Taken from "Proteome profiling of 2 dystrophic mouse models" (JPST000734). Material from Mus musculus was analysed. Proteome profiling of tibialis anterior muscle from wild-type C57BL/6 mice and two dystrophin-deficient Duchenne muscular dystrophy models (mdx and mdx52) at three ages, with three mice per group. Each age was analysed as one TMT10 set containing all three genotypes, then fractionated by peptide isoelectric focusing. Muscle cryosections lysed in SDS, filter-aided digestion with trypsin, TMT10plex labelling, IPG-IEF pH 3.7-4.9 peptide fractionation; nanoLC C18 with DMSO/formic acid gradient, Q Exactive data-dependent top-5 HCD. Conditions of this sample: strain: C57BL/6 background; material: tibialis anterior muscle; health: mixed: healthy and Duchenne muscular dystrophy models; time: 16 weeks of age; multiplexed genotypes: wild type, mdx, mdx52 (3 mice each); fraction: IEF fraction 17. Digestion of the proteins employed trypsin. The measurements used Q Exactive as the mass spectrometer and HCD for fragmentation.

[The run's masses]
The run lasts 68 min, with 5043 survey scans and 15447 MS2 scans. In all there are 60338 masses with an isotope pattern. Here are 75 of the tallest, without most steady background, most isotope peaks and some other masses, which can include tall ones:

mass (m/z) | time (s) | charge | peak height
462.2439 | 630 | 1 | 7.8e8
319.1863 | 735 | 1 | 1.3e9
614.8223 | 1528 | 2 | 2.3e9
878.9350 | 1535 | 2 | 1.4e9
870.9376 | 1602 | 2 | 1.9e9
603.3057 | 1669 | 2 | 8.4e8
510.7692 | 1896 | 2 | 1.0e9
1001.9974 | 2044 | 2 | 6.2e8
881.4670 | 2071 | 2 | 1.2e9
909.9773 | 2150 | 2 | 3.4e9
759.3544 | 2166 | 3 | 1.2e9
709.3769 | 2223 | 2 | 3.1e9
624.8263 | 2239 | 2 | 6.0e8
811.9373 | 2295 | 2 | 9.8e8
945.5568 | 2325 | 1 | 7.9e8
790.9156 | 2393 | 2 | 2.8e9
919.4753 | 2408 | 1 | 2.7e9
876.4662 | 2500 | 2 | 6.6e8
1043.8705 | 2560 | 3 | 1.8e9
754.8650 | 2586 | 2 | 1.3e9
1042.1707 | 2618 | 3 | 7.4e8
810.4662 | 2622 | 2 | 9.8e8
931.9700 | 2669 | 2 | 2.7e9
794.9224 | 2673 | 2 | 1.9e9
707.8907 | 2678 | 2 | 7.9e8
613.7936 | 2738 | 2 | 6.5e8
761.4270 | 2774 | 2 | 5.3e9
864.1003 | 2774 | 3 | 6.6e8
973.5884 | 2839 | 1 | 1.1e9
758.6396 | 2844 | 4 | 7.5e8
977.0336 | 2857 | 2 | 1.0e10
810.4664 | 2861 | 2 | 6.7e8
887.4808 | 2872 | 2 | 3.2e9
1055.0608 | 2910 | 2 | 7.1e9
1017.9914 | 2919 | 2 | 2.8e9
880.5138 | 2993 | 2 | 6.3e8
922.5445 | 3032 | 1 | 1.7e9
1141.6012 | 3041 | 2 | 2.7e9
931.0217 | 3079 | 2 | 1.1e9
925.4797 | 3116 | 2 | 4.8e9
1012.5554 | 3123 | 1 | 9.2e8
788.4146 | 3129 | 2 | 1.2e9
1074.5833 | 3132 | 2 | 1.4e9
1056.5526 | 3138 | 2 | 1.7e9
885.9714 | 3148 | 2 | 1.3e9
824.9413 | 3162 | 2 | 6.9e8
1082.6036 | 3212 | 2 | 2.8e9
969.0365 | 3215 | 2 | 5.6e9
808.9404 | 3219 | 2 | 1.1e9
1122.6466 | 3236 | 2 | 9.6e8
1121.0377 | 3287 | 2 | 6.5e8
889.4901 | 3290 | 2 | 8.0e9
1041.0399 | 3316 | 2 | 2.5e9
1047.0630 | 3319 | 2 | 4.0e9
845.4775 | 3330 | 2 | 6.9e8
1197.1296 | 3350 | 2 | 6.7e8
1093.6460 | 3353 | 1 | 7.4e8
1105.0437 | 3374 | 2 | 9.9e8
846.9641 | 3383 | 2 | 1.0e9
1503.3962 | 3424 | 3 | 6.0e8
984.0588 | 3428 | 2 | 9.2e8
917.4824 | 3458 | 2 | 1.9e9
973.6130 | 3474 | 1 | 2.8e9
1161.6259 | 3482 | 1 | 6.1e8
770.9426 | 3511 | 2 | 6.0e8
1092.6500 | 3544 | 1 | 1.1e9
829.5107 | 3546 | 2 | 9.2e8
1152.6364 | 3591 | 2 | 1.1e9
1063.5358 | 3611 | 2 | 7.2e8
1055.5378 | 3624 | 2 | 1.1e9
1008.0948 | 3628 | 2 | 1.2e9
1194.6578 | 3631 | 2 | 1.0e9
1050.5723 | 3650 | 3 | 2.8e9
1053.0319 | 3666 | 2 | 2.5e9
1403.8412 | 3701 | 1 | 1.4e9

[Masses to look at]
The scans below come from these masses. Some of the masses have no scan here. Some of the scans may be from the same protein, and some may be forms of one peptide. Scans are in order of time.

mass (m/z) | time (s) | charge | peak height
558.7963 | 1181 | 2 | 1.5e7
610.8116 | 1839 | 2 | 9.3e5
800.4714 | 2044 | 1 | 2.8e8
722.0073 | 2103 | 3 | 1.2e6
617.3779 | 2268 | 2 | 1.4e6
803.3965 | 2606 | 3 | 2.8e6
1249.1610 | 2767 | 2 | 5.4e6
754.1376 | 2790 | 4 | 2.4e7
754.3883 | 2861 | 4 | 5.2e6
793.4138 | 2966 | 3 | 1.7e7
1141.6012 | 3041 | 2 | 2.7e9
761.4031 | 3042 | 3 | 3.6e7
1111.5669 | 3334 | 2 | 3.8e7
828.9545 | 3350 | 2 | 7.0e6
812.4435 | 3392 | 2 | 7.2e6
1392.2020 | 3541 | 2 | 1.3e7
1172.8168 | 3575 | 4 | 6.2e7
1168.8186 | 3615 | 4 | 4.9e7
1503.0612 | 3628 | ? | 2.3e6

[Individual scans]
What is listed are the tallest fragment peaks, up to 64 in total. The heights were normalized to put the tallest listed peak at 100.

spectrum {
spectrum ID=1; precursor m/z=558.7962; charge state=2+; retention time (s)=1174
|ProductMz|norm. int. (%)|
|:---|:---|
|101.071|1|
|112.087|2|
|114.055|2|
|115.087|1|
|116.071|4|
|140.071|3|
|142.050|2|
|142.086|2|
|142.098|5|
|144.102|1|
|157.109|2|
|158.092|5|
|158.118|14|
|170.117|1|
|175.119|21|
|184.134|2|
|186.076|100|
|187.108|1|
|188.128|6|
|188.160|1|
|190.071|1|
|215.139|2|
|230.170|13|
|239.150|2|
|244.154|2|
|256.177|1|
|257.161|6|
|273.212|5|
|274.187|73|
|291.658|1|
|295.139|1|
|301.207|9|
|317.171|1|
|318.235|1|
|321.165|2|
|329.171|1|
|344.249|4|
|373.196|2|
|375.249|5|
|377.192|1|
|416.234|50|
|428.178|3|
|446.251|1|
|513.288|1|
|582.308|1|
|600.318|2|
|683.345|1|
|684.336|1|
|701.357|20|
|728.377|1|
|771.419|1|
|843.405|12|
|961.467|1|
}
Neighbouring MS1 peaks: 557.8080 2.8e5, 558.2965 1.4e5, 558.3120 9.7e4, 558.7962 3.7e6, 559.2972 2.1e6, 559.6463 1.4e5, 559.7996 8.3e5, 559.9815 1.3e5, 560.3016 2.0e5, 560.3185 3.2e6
Ions assigned: 274.19 [y2]; 416.23 [b2]; 175.12 [y1]; 701.36 [y6]; 230.17 [whole tag]; 843.41 [b6]; 301.21 [b1]; 257.16 [y2-17]; 273.21 [a1]; 158.09 [y1-17]; 428.18 [DPSQ internal]; 112.09 [Imm-R-17]; 600.32 [b4]; 157.11 [y1-18]; 513.29 [b3]; 256.18 [y2-18]; 684.34 [y6-17]; 728.38 [b5]; 582.31 [b4-18]; 101.07 [Imm-Q]; 683.35 [y6-18]
Ranking: {"(+229.16)-ADPSQDVR": "99%"}

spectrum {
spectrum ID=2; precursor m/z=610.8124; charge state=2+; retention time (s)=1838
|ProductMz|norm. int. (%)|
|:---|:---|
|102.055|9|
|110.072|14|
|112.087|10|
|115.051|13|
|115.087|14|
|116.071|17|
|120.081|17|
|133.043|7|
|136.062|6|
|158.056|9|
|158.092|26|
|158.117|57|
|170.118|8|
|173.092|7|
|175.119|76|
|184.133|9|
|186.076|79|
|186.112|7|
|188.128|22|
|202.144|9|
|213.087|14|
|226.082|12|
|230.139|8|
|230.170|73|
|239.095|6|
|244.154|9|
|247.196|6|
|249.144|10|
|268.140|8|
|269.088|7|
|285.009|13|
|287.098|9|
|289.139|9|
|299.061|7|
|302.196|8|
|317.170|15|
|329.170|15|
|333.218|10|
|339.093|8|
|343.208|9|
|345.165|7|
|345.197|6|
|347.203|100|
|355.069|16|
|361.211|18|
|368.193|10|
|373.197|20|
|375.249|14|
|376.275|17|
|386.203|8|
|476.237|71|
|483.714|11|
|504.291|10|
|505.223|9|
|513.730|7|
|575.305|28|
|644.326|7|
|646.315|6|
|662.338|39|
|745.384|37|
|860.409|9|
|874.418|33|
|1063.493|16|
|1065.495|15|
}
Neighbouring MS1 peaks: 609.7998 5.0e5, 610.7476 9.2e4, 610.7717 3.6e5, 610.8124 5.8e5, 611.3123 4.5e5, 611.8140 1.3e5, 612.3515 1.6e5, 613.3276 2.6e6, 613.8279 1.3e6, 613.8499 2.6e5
Ions assigned: 347.20 [y3]; 175.12 [y1]; 230.17 [whole tag]; 476.24 [b2]; 662.34 [b4]; 745.38 [y7]; 874.42 [b6]; 575.31 [b3]; 158.09 [y1-17]; 373.20 [y7^2]; 361.21 [b1]; 213.09 [PD internal]; 112.09 [Imm-R-17]; 333.22 [a1]; 860.41 [y8]; 173.09 [AT internal]; 644.33 [b4-18]; 646.32 [y6]
Ranking: {"(+229.16)-MDVSPDATR": "99%"}

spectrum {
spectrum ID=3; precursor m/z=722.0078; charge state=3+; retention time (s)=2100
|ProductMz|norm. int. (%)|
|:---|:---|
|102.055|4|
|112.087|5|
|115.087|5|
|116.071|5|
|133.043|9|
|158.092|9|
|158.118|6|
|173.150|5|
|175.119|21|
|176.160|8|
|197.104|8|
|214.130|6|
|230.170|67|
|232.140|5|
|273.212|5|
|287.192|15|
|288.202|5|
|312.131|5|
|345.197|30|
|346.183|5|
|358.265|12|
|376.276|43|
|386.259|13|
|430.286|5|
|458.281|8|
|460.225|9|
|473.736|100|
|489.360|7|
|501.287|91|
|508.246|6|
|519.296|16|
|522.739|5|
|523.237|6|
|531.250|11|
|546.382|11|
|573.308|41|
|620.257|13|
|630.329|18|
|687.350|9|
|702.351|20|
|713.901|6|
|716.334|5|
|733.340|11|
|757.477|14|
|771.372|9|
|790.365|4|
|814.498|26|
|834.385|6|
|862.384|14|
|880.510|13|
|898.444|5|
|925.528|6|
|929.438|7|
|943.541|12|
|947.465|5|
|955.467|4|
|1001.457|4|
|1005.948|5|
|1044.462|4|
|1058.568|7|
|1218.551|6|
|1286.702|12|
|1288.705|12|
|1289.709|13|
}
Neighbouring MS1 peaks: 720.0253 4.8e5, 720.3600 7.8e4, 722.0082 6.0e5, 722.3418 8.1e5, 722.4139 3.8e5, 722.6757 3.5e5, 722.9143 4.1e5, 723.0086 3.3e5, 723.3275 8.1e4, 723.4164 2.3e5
Ions assigned: 473.74 [y8^2]; 230.17 [whole tag]; 573.31 [b3]; 345.20 [b1]; 175.12 [y1]; 702.35 [b4]; 862.38 [b5]; 620.26 [y5]; 733.34 [y6]; 531.25 [y9^2]; 133.04 [Imm-C(cam)]; 158.09 [y1-17]; 460.23 [y4]; 458.28 [b2]; 929.44 [y8-17]; 834.39 [a5]; 1218.55 [b8]; 214.13 [y2-18]; 523.24 [y9-17^2 13C]; 112.09 [Imm-R-17]; 716.33 [b10^2]; 430.29 [a2]; 346.18 [y3]; 522.74 [y9-17^2]; 232.14 [y2]; 102.06 [Imm-E]; 1044.46 [y9-17]
Ranking: {"(+229.16)-DIDEC(+57.02)LQN(+0.98)GRIC(+57.02)NNGR": "99%"}

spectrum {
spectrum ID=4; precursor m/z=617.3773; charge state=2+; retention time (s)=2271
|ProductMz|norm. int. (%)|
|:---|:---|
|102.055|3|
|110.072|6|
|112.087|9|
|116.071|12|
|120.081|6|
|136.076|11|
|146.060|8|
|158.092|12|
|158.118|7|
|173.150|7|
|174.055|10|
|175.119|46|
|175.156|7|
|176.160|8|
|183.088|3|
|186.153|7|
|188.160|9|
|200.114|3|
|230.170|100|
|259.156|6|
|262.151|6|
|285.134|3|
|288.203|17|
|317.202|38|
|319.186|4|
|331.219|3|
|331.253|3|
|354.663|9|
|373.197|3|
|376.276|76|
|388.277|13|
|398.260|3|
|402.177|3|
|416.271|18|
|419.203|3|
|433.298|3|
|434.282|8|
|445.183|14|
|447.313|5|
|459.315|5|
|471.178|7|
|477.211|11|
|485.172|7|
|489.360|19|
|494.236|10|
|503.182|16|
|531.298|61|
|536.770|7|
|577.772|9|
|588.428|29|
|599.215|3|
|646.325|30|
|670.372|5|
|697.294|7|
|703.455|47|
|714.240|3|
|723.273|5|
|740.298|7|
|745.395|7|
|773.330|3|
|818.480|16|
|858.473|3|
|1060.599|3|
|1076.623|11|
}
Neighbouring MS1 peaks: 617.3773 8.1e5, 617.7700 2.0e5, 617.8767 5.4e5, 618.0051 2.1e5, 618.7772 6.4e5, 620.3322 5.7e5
Ions assigned: 230.17 [whole tag]; 376.28 [y1]; 531.30 [b3]; 703.46 [y4]; 317.20 [b1]; 646.33 [b4]; 588.43 [y3]; 489.36 [y2]; 416.27 [b2]; 818.48 [y5]; 388.28 [a2]; 745.40 [b5]; 398.26 [b2-18]; 858.47 [b6]
Ranking: {"(+229.16)-SVDDVIK(+229.16)": "99%"}

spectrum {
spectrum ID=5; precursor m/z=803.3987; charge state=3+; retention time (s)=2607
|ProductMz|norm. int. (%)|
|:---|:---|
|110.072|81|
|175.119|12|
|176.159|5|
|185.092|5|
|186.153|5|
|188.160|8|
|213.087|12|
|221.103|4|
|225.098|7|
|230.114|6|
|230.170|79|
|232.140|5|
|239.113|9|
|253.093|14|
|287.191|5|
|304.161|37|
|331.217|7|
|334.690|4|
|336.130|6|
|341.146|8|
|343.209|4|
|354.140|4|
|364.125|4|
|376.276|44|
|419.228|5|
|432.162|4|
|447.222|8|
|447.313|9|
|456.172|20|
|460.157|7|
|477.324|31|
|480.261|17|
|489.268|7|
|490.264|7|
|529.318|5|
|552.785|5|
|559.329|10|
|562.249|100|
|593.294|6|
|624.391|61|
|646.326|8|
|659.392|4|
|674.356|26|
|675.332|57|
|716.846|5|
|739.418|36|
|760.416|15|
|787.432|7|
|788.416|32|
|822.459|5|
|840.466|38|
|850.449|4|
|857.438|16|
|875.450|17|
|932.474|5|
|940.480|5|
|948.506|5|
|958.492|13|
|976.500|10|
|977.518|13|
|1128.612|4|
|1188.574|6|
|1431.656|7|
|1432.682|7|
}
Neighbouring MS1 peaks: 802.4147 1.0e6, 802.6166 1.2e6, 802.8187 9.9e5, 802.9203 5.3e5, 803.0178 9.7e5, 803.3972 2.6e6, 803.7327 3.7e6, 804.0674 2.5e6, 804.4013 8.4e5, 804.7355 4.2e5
Ions assigned: 562.25 [b3]; 110.07 [Imm-H]; 230.17 [whole tag]; 624.39 [y3]; 675.33 [b4]; 376.28 [y1]; 840.47 [y5]; 739.42 [y4]; 788.42 [b5]; 477.32 [y2]; 456.17 [PDQD internal]; 875.45 [b6]; 480.26 [y6-18^2]; 857.44 [b6-18]; 760.42 [a5]; 253.09 [DH internal]; 958.49 [b7-18]; 977.52 [y6]; 213.09 [PD internal]; 976.50 [b7]; 239.11 [HT internal]; 341.15 [PDQ internal]; 447.22 [b2]; 489.27 [y6^2]; 225.10 [DH-28 internal]; 1431.66 [b11]; 1432.68 [y10]; 1188.57 [b9]; 336.13 [DHT-18 internal]; 419.23 [a2]; 948.51 [a7]; 185.09 [PD-28 internal]; 822.46 [y5-18]; 287.19 [b1]; 716.85 [y10^2]; 221.10 [HT-18 internal]; 354.14 [DHT internal]
Ranking: {"(+229.16)-GC(+57.02)DLISTPDQDHTDFTK(+229.16)": "99%"}

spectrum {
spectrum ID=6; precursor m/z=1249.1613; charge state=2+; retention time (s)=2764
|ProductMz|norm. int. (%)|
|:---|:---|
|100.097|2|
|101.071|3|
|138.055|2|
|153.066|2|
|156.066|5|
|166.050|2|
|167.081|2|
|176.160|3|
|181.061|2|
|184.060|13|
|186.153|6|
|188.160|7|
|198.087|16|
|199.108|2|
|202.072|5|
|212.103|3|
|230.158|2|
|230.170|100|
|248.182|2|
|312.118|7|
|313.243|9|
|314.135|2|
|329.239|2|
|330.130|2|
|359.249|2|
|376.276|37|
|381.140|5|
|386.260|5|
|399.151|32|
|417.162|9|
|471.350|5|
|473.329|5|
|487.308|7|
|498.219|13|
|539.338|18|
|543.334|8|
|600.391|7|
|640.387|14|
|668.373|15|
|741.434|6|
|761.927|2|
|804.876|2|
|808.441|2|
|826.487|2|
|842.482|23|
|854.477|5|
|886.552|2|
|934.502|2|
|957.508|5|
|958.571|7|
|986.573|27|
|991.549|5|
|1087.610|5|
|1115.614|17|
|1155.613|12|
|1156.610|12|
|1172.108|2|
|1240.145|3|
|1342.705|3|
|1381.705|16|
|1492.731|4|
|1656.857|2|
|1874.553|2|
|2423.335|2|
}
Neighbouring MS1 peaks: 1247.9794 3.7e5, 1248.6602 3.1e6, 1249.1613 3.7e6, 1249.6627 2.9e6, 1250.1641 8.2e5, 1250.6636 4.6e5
Ions assigned: no ion series assigned
Ranking: not identified

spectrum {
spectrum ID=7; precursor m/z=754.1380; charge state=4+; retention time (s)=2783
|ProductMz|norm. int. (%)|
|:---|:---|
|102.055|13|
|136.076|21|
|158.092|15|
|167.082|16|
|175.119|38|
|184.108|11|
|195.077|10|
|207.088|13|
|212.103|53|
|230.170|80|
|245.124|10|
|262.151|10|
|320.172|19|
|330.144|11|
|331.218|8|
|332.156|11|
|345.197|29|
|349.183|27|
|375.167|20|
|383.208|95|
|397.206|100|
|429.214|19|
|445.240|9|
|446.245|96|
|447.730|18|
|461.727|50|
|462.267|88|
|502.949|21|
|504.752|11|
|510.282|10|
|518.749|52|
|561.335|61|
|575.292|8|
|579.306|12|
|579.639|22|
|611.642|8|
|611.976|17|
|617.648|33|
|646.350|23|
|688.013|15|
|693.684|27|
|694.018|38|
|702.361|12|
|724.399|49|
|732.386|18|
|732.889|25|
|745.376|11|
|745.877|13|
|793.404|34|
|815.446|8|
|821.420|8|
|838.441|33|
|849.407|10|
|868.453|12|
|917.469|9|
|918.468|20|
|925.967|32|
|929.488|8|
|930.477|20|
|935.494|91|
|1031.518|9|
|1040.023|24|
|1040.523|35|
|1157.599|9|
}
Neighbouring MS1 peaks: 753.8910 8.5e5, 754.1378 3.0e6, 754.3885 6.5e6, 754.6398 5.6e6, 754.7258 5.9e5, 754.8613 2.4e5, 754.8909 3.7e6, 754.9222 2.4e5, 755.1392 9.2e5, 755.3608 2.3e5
Ions assigned: 397.21 [b5^2]; 446.25 [b2]; 935.49 [y8]; 462.27 [y4]; 230.17 [whole tag]; 561.34 [y5]; 212.10 [PN internal]; 518.75 [b7^2]; 461.73 [b6^2]; 724.40 [y6]; 175.12 [y1]; 694.02 [b15^3 13C]; 1040.52 [b15^2 13C]; 793.40 [b5]; 838.44 [y7]; 617.65 [b13^3]; 925.97 [b13^2]; 349.18 [y3]; 693.68 [b15^3]; 1040.02 [b15^2]; 579.64 [b12^3 13C]; 136.08 [Imm-Y]; 502.95 [b9^3]; 375.17 [PNY internal]; 918.47 [y8-17]; 158.09 [y1-17]; 102.06 [Imm-E]; 579.31 [b12^3]; 868.45 [b12^2]; 332.16 [y3-17]; 184.11 [PN-28 internal]; 262.15 [y2]; 245.12 [y2-17]; 445.24 [y4-17]; 1031.52 [b15-17^2]; 331.22 [b1]; 575.29 [b8^2]; 821.42 [y7-17]
Ranking: {"(+229.16)-TDLN(-17.03)HENLK(+229.16)GGDDLDPNYVLSSR": "70%"}

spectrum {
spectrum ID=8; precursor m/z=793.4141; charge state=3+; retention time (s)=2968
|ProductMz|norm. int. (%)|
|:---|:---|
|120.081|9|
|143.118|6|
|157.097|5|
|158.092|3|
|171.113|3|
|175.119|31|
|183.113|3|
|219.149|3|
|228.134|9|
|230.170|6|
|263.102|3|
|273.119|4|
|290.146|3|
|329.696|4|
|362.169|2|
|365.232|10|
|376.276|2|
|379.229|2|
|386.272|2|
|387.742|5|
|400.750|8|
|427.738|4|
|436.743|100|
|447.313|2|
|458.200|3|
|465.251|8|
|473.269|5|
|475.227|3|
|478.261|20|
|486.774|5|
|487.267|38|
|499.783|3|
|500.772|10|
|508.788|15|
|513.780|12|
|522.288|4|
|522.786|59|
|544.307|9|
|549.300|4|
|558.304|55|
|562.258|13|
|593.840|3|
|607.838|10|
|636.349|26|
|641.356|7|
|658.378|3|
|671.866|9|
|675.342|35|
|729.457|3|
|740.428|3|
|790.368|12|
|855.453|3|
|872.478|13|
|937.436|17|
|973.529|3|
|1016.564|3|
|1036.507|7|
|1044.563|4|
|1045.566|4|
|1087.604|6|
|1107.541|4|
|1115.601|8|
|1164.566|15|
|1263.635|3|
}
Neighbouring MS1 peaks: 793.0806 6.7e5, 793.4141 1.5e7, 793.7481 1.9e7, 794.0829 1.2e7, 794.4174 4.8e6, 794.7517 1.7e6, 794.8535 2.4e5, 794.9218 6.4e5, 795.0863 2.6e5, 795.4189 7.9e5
Ions assigned: 436.74 [b7^2]; 522.79 [b9^2]; 558.30 [b10^2]; 487.27 [b8^2]; 675.34 [y6]; 175.12 [y1]; 636.35 [b12^2]; 478.26 [b8-18^2]; 937.44 [y8]; 1164.57 [y11]; 872.48 [b7]; 562.26 [y5]; 513.78 [b9-18^2]; 790.37 [y7]; 607.84 [b11^2]; 120.08 [Imm-F]; 228.13 [AVG internal]; 671.87 [b13^2]; 1115.60 [b10]; 1036.51 [y9]; 641.36 [b5-17]; 230.17 [whole tag]; 1087.60 [a10]; 143.12 [AV-28 internal]; 157.10 [GV internal]; 329.70 [b5^2]; 549.30 [b10-18^2]; 427.74 [b7-18^2]; 273.12 [y2-17]; 1045.57 [b9 13C]; 1107.54 [y10]; 1044.56 [b9]; 158.09 [y1-17]; 1263.64 [y12]; 973.53 [b8]; 658.38 [b5]; 740.43 [b6-17]; 458.20 [y4-17]; 1016.56 [a9]; 290.15 [y2]; 263.10 [FD internal]; 855.45 [b7-17]; 171.11 [AV internal]; 475.23 [y4]; 379.23 [b6^2]; 362.17 [VFD internal]; 386.27 [b1]
Ranking: {"(+229.16)-RGTGGVDTAAVGAVFDISNADR": "99%"}

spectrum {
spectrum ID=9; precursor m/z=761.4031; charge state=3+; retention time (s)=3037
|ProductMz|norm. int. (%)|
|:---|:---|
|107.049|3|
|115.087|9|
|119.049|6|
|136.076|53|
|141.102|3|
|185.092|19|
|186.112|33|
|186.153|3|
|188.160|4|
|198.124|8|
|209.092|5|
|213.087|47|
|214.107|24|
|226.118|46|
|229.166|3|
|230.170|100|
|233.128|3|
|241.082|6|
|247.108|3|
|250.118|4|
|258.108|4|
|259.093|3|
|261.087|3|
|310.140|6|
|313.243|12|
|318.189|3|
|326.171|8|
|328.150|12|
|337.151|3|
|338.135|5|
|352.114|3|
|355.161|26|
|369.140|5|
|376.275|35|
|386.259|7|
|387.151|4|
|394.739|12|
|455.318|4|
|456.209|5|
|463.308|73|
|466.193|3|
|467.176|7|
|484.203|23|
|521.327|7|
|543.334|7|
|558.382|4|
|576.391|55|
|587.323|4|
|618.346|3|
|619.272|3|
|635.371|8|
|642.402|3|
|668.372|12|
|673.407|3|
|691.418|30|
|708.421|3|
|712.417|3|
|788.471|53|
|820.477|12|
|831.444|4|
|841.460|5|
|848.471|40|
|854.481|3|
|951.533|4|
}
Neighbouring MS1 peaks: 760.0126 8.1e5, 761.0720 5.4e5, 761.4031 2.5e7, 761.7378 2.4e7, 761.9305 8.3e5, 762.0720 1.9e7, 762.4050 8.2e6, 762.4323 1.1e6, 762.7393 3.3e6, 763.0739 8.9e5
Ions assigned: 230.17 [whole tag]; 463.31 [y2]; 576.39 [y3]; 788.47 [y5]; 136.08 [Imm-Y]; 848.47 [b4]; 376.28 [y1]; 691.42 [y4]; 355.16 [PQE internal]; 484.20 [PQEE internal]; 820.48 [a4]; 394.74 [y5^2]; 326.17 [PDL internal]; 369.14 [QEE-18 internal]; 831.44 [b4-17]; 558.38 [y3-18]; 951.53 [y6]; 387.15 [QEE internal]; 673.41 [y4-18]; 337.15 [PQE-18 internal]
Ranking: {"(+229.16)-LNYK(+100.02)PQEEYPDLSK(+229.16)": "90%"}

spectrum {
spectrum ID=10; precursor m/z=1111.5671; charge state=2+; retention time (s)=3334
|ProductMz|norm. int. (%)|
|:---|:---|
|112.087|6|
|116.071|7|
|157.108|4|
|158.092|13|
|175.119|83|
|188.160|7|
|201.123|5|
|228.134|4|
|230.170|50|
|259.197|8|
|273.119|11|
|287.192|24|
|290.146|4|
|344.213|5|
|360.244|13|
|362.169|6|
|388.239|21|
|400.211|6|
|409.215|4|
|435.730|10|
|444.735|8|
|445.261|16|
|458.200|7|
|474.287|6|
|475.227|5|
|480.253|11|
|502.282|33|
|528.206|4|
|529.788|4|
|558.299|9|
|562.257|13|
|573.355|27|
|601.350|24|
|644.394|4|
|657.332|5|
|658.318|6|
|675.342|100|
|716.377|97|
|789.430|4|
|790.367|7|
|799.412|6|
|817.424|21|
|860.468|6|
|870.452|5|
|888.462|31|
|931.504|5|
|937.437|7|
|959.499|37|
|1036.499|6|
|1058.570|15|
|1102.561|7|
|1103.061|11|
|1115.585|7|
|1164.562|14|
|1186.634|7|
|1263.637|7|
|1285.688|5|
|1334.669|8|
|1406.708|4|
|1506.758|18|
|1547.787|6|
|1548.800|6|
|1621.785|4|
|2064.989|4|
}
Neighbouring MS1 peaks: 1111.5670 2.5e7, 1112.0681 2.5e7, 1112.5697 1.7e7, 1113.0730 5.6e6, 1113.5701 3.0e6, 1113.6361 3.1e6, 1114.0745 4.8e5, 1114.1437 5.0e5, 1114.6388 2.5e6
Relative to scan 8, this peptide measures about 156.10 Da lighter. Shared peaks include scan 8's y4, y5, y6, y7, y8, y9, y11 and y12. Moved by the same mass: that scan's b5 to 502.28 (b4 here), b7 to 716.38 (b6 here), b8 to 817.42 (b7 here), b9 to 888.46 (b8 here), b10 to 959.50 (b9 here).
Ions assigned: 675.34 [y6]; 716.38 [b6]; 175.12 [y1]; 230.17 [whole tag]; 959.50 [b9]; 502.28 [b4]; 888.46 [b8]; 573.36 [a5]; 287.19 [b1]; 601.35 [b5]; 817.42 [b7]; 388.24 [b2]; 1506.76 [y15]; 445.26 [b3]; 1058.57 [b10]; 1164.56 [y11]; 360.24 [a2]; 562.26 [y5]; 158.09 [y1-17]; 1103.06 [precursor-17^2]; 273.12 [y2-17]; 259.20 [a1]; 1334.67 [y13]; 790.37 [y7]; 1115.59 [b11]; 937.44 [y8]; 1186.63 [b12]; 1102.56 [precursor-18^2]; 458.20 [y4-17]; 1263.64 [y12]; 362.17 [VFD internal]; 860.47 [a8]; 1548.80 [b15 13C]; 658.32 [y6-17]; 1036.50 [y9]; 474.29 [a4]; 112.09 [Imm-R-17]; 799.41 [b7-18]; 1547.79 [b15]; 870.45 [b8-18]; 657.33 [y6-18]; 1285.69 [b13]; 931.50 [a9]; 475.23 [y4]; 201.12 [IS internal]; 1621.79 [y16]; 157.11 [y1-18]; 789.43 [a7]; 290.15 [y2]; 228.13 [AVG internal]
Ranking: {"(+229.16)-GTGGVDTAAVGAVFDISNADR": "99%"}

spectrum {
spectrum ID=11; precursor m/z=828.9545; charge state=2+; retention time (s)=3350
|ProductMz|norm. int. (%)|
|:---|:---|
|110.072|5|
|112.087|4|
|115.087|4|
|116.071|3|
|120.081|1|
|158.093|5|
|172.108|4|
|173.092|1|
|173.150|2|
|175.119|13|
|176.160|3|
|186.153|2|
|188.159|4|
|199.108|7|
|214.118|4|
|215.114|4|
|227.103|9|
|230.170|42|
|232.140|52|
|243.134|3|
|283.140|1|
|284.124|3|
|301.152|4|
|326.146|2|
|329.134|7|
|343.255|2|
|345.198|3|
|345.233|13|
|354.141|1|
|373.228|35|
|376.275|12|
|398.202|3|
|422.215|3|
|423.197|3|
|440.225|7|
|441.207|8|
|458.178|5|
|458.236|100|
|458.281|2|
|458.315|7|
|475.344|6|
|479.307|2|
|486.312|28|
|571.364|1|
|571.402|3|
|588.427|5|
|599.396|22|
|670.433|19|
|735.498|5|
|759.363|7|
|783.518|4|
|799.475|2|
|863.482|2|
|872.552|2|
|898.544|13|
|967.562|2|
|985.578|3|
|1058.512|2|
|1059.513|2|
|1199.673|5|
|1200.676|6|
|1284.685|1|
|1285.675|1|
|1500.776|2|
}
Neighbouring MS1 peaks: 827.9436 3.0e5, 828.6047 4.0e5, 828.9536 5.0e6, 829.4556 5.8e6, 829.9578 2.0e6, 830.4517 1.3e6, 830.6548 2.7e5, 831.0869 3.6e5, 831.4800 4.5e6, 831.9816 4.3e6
Ions assigned: 458.24 [y4]; 232.14 [y2]; 230.17 [whole tag]; 373.23 [b1]; 486.31 [b2]; 599.40 [b3]; 670.43 [b4]; 175.12 [y1]; 345.23 [a1]; 898.54 [b6]; 227.10 [PE internal]; 441.21 [y4-17]; 440.23 [y4-18]; 199.11 [PE-28 internal]; 759.36 [y7]; 458.32 [a2]; 1200.68 [b9 13C]; 158.09 [y1-17]; 1199.67 [b9]; 215.11 [y2-17]; 783.52 [b5]; 112.09 [Imm-R-17]; 571.40 [a3]; 284.12 [PEG internal]; 985.58 [b7]; 1059.51 [y10 13C]; 967.56 [b7-18]; 1058.51 [y10]; 1284.69 [y12]
Ranking: {"(+229.16)-E(+14.02)LLALDSVDPEGR": "90%"}

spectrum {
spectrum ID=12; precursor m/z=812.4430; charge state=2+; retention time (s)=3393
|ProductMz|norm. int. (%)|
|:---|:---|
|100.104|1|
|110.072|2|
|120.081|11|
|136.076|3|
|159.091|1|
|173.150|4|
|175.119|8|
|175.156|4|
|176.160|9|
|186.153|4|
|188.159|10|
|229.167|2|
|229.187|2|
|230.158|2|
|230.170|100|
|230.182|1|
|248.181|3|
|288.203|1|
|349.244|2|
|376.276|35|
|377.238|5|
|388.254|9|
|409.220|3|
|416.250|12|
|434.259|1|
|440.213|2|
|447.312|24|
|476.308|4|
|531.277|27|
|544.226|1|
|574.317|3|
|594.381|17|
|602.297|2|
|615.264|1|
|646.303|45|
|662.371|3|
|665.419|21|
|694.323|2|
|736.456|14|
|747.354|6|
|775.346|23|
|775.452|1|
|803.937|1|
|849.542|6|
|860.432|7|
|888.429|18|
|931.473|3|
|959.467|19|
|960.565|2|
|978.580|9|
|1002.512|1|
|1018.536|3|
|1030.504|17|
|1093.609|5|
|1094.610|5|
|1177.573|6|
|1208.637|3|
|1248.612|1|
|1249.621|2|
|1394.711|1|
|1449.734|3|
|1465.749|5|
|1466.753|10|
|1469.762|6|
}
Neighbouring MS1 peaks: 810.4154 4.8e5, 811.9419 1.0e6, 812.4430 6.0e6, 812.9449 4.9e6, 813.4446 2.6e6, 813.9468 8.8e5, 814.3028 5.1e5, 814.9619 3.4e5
Ions assigned: 230.17 [whole tag]; 646.30 [b3]; 376.28 [y1]; 531.28 [b2]; 447.31 [y2]; 775.35 [b4]; 665.42 [y4]; 959.47 [b6]; 888.43 [b5]; 594.38 [y3]; 1030.50 [b7]; 736.46 [y5]; 416.25 [b1]; 120.08 [Imm-F]; 978.58 [y7]; 388.25 [a1]; 860.43 [a5]; 1177.57 [b8]; 747.35 [a4]; 849.54 [y6]; 1094.61 [y8 13C]; 1093.61 [y8]; 1208.64 [y9]; 931.47 [a6]; 960.57 [y7-18]; 803.94 [precursor-17^2]; 1248.61 [b9]; 159.09 [Imm-W]; 1002.51 [a7]
Ranking: {"(+229.16)-WDDELAAFAK(+229.16)": "99%"}

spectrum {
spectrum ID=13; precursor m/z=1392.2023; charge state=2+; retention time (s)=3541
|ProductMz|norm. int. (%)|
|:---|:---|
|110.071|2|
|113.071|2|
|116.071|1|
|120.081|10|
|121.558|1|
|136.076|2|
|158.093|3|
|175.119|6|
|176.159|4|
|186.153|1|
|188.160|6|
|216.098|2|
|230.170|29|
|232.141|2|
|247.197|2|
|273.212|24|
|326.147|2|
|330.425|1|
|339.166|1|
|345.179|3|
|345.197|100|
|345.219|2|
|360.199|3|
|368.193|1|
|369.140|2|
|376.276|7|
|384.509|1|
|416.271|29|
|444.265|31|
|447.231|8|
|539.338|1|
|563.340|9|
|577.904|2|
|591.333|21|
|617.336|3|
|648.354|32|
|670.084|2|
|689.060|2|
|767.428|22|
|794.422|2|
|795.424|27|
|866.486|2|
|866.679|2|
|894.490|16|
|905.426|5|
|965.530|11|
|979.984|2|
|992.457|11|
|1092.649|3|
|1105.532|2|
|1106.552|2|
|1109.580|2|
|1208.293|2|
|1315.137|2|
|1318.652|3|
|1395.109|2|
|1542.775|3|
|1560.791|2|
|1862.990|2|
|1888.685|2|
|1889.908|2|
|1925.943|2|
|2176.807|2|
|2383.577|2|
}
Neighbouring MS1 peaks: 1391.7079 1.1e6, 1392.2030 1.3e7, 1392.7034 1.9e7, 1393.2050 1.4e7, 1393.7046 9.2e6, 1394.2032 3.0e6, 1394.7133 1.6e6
Ions assigned: 345.20 [b1]; 648.35 [b4]; 444.27 [b2]; 230.17 [whole tag]; 416.27 [a2]; 795.42 [b5]; 767.43 [a5]; 591.33 [b3]; 894.49 [b6]; 992.46 [y9]; 965.53 [b7]; 120.08 [Imm-F]; 563.34 [a3]; 447.23 [y4]; 175.12 [y1]; 905.43 [y8]; 1542.78 [y14-17]; 158.09 [y1-17]; 1318.65 [y12]; 617.34 [y6]; 360.20 [y3]; 1889.91 [y18]; 1105.53 [y10]; 232.14 [y2]; 216.10 [SQ internal]; 1109.58 [b9]
Ranking: {"(+229.16)-DVFGFVAGSDQLNVISC(+57.02)QGLSQGR": "99%"}

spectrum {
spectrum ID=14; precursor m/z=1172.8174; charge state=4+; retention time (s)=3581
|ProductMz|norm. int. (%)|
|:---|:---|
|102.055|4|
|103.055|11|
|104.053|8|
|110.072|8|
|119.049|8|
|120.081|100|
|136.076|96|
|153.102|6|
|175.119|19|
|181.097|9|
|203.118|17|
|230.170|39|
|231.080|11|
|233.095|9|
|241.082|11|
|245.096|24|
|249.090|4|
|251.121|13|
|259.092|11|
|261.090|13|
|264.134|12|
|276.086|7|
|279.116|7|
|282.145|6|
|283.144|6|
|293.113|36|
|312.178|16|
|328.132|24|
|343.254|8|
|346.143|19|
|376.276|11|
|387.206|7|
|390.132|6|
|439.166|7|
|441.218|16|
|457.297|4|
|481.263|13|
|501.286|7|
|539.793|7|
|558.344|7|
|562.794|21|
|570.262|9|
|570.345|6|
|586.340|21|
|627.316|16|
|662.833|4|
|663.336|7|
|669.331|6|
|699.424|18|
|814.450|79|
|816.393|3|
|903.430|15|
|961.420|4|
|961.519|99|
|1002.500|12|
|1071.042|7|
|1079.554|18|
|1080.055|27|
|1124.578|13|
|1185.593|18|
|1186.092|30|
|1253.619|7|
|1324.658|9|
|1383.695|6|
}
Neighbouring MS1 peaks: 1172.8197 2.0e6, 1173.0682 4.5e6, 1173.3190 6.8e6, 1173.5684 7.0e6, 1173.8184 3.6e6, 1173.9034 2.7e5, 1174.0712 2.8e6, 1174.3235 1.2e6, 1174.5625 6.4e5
Ions assigned: 120.08 [Imm-F]; 961.52 [b6]; 136.08 [Imm-Y]; 814.45 [b5]; 230.17 [whole tag]; 293.11 [YE internal]; 1186.09 [y18^2 13C]; 1080.06 [y16^2 13C]; 245.10 [PM(+15.99) internal]; 328.13 [PM(+15.99)T-18 internal]; 586.34 [b3]; 175.12 [y1]; 346.14 [PM(+15.99)T internal]; 1185.59 [y18^2]; 1079.55 [y16^2]; 699.42 [b4]; 312.18 [y2]; 441.22 [y3]; 903.43 [y7]; 261.09 [ME internal]; 251.12 [FM-28 internal]; 1124.58 [b7]; 1002.50 [y8]; 259.09 [EE internal]; 231.08 [M(+15.99)T-18 internal]; 241.08 [EE-18 internal]; 1324.66 [b9]; 570.26 [y4]; 233.10 [ME-28 internal]; 343.25 [b1]; 104.05 [Imm-M]; 110.07 [Imm-H]; 1071.04 [y16-17^2]; 558.34 [a3]; 279.12 [FM internal]; 1253.62 [b8]; 390.13 [MEE internal]; 669.33 [y5]; 570.35 [PDK(+229.16) internal]; 457.30 [b2]; 249.09 [M(+15.99)T internal]; 102.06 [Imm-E]; 816.39 [y6]
Ranking: {"(+229.16)-LNEIDFYEAFMEEPM(+15.99)TIPDK(+229.16)PNSEEEIVSFVEEHR": "55%", "(+229.16)-LNEIDFYEAFM(+15.99)EEPMTIPDK(+229.16)PNSEEEIVSFVEEHR": "45%"}
These differ only in where the modification sits.

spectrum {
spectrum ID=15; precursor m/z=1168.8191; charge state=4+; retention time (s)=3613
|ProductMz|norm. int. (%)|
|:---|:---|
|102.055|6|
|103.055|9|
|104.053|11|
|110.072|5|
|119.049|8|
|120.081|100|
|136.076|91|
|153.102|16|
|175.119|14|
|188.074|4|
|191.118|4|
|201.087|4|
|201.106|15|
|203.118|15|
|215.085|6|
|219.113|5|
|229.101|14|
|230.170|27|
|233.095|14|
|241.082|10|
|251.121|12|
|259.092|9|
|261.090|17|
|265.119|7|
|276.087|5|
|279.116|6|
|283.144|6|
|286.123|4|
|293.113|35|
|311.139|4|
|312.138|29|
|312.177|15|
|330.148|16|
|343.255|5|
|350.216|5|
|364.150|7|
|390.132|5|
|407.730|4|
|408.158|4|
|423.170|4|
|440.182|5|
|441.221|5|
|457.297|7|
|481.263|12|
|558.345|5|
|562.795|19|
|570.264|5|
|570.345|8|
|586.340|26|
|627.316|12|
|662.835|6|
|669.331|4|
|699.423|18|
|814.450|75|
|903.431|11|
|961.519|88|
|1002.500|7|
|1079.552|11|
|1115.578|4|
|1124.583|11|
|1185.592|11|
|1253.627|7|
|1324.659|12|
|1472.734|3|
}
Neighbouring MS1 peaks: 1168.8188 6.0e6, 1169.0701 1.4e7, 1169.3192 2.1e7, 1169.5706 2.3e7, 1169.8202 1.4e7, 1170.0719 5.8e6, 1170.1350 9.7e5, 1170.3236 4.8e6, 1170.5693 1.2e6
Ions assigned: 120.08 [Imm-F]; 136.08 [Imm-Y]; 961.52 [b6]; 814.45 [b5]; 293.11 [YE internal]; 312.14 [PMT-18 internal]; 230.17 [whole tag]; 586.34 [b3]; 699.42 [b4]; 261.09 [ME internal]; 330.15 [PMT internal]; 201.11 [PM-28 internal]; 312.18 [y2]; 175.12 [y1]; 229.10 [PM internal]; 233.10 [MT internal]; 251.12 [FM-28 internal]; 1324.66 [b9]; 1185.59 [y18^2]; 1124.58 [b7]; 104.05 [Imm-M]; 1079.55 [y16^2]; 903.43 [y7]; 241.08 [EE-18 internal]; 259.09 [EE internal]; 570.35 [PDK(+229.16) internal]; 1253.63 [b8]; 364.15 [YEA internal]; 1002.50 [y8]; 457.30 [b2]; 265.12 [YE-28 internal]; 283.14 [FY-28 internal]; 102.06 [Imm-E]; 215.09 [MT-18 internal]; 279.12 [FM internal]; 343.26 [b1]; 558.35 [a3]; 441.22 [y3]; 570.26 [y4]; 390.13 [MEE internal]; 440.18 [FYE internal]; 110.07 [Imm-H]; 219.11 [AF internal]; 191.12 [AF-28 internal]; 311.14 [FY internal]; 201.09 [EA internal]; 1115.58 [y9]; 408.16 [FME internal]; 669.33 [y5]
Ranking: {"(+229.16)-LNEIDFYEAFMEEPMTIPDK(+229.16)PNSEEEIVSFVEEHR": "99%"}

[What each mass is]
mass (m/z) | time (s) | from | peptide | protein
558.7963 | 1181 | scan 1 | (+229.16)-ADPSQDVR | Col6a1
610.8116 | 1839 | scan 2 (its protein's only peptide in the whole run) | (+229.16)-MDVSPDATR | Vwf (rests on one peptide)
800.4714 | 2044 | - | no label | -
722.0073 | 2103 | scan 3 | (+229.16)-DIDEC(+57.02)LQN(+0.98)GRIC(+57.02)NNGR | Fbn1
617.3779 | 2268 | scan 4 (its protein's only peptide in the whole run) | (+229.16)-SVDDVIK(+229.16) | Aldh1a1 (rests on one peptide)
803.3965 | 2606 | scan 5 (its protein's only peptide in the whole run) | (+229.16)-GC(+57.02)DLISTPDQDHTDFTK(+229.16) | Tpk1 (rests on one peptide)
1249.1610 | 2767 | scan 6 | no label | -
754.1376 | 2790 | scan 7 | (+229.16)-TDLN(-17.03)HENLK(+229.16)GGDDLDPNYVLSSR (uncertain) | Ckm, if the peptide is right
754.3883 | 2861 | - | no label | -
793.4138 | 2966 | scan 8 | (+229.16)-RGTGGVDTAAVGAVFDISNADR | Ckm
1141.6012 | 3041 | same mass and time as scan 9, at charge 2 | (+229.16)-LNYK(+100.02)PQEEYPDLSK(+229.16) | Ckm
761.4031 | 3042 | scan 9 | (+229.16)-LNYK(+100.02)PQEEYPDLSK(+229.16) | Ckm
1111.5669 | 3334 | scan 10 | (+229.16)-GTGGVDTAAVGAVFDISNADR | Ckm
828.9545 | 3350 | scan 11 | (+229.16)-E(+14.02)LLALDSVDPEGR | Bag3
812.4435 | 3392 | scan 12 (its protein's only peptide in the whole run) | (+229.16)-WDDELAAFAK(+229.16) | Pi16 (rests on one peptide)
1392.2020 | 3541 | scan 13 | (+229.16)-DVFGFVAGSDQLNVISC(+57.02)QGLSQGR | Col6a1
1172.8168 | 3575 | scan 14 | (+229.16)-LNEIDFYEAFMEEPM(+15.99)TIPDK(+229.16)PNSEEEIVSFVEEHR (site uncertain) | Casq1
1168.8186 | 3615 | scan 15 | (+229.16)-LNEIDFYEAFMEEPMTIPDK(+229.16)PNSEEEIVSFVEEHR | Casq1
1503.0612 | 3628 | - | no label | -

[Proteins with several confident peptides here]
- Scans 1 and 13: 2 peptides of Collagen alpha-1(VI) chain (Col6a1, Q04857). These scans cover residues 757-780 and 862-869 of its 1025 residues.
- Scans 8, 9 and 10: 3 peptides of Creatine kinase M-type (Ckm, P07310). These scans cover residues 12-25 and 320-341 of its 381 residues. Scan 7 may belong here too.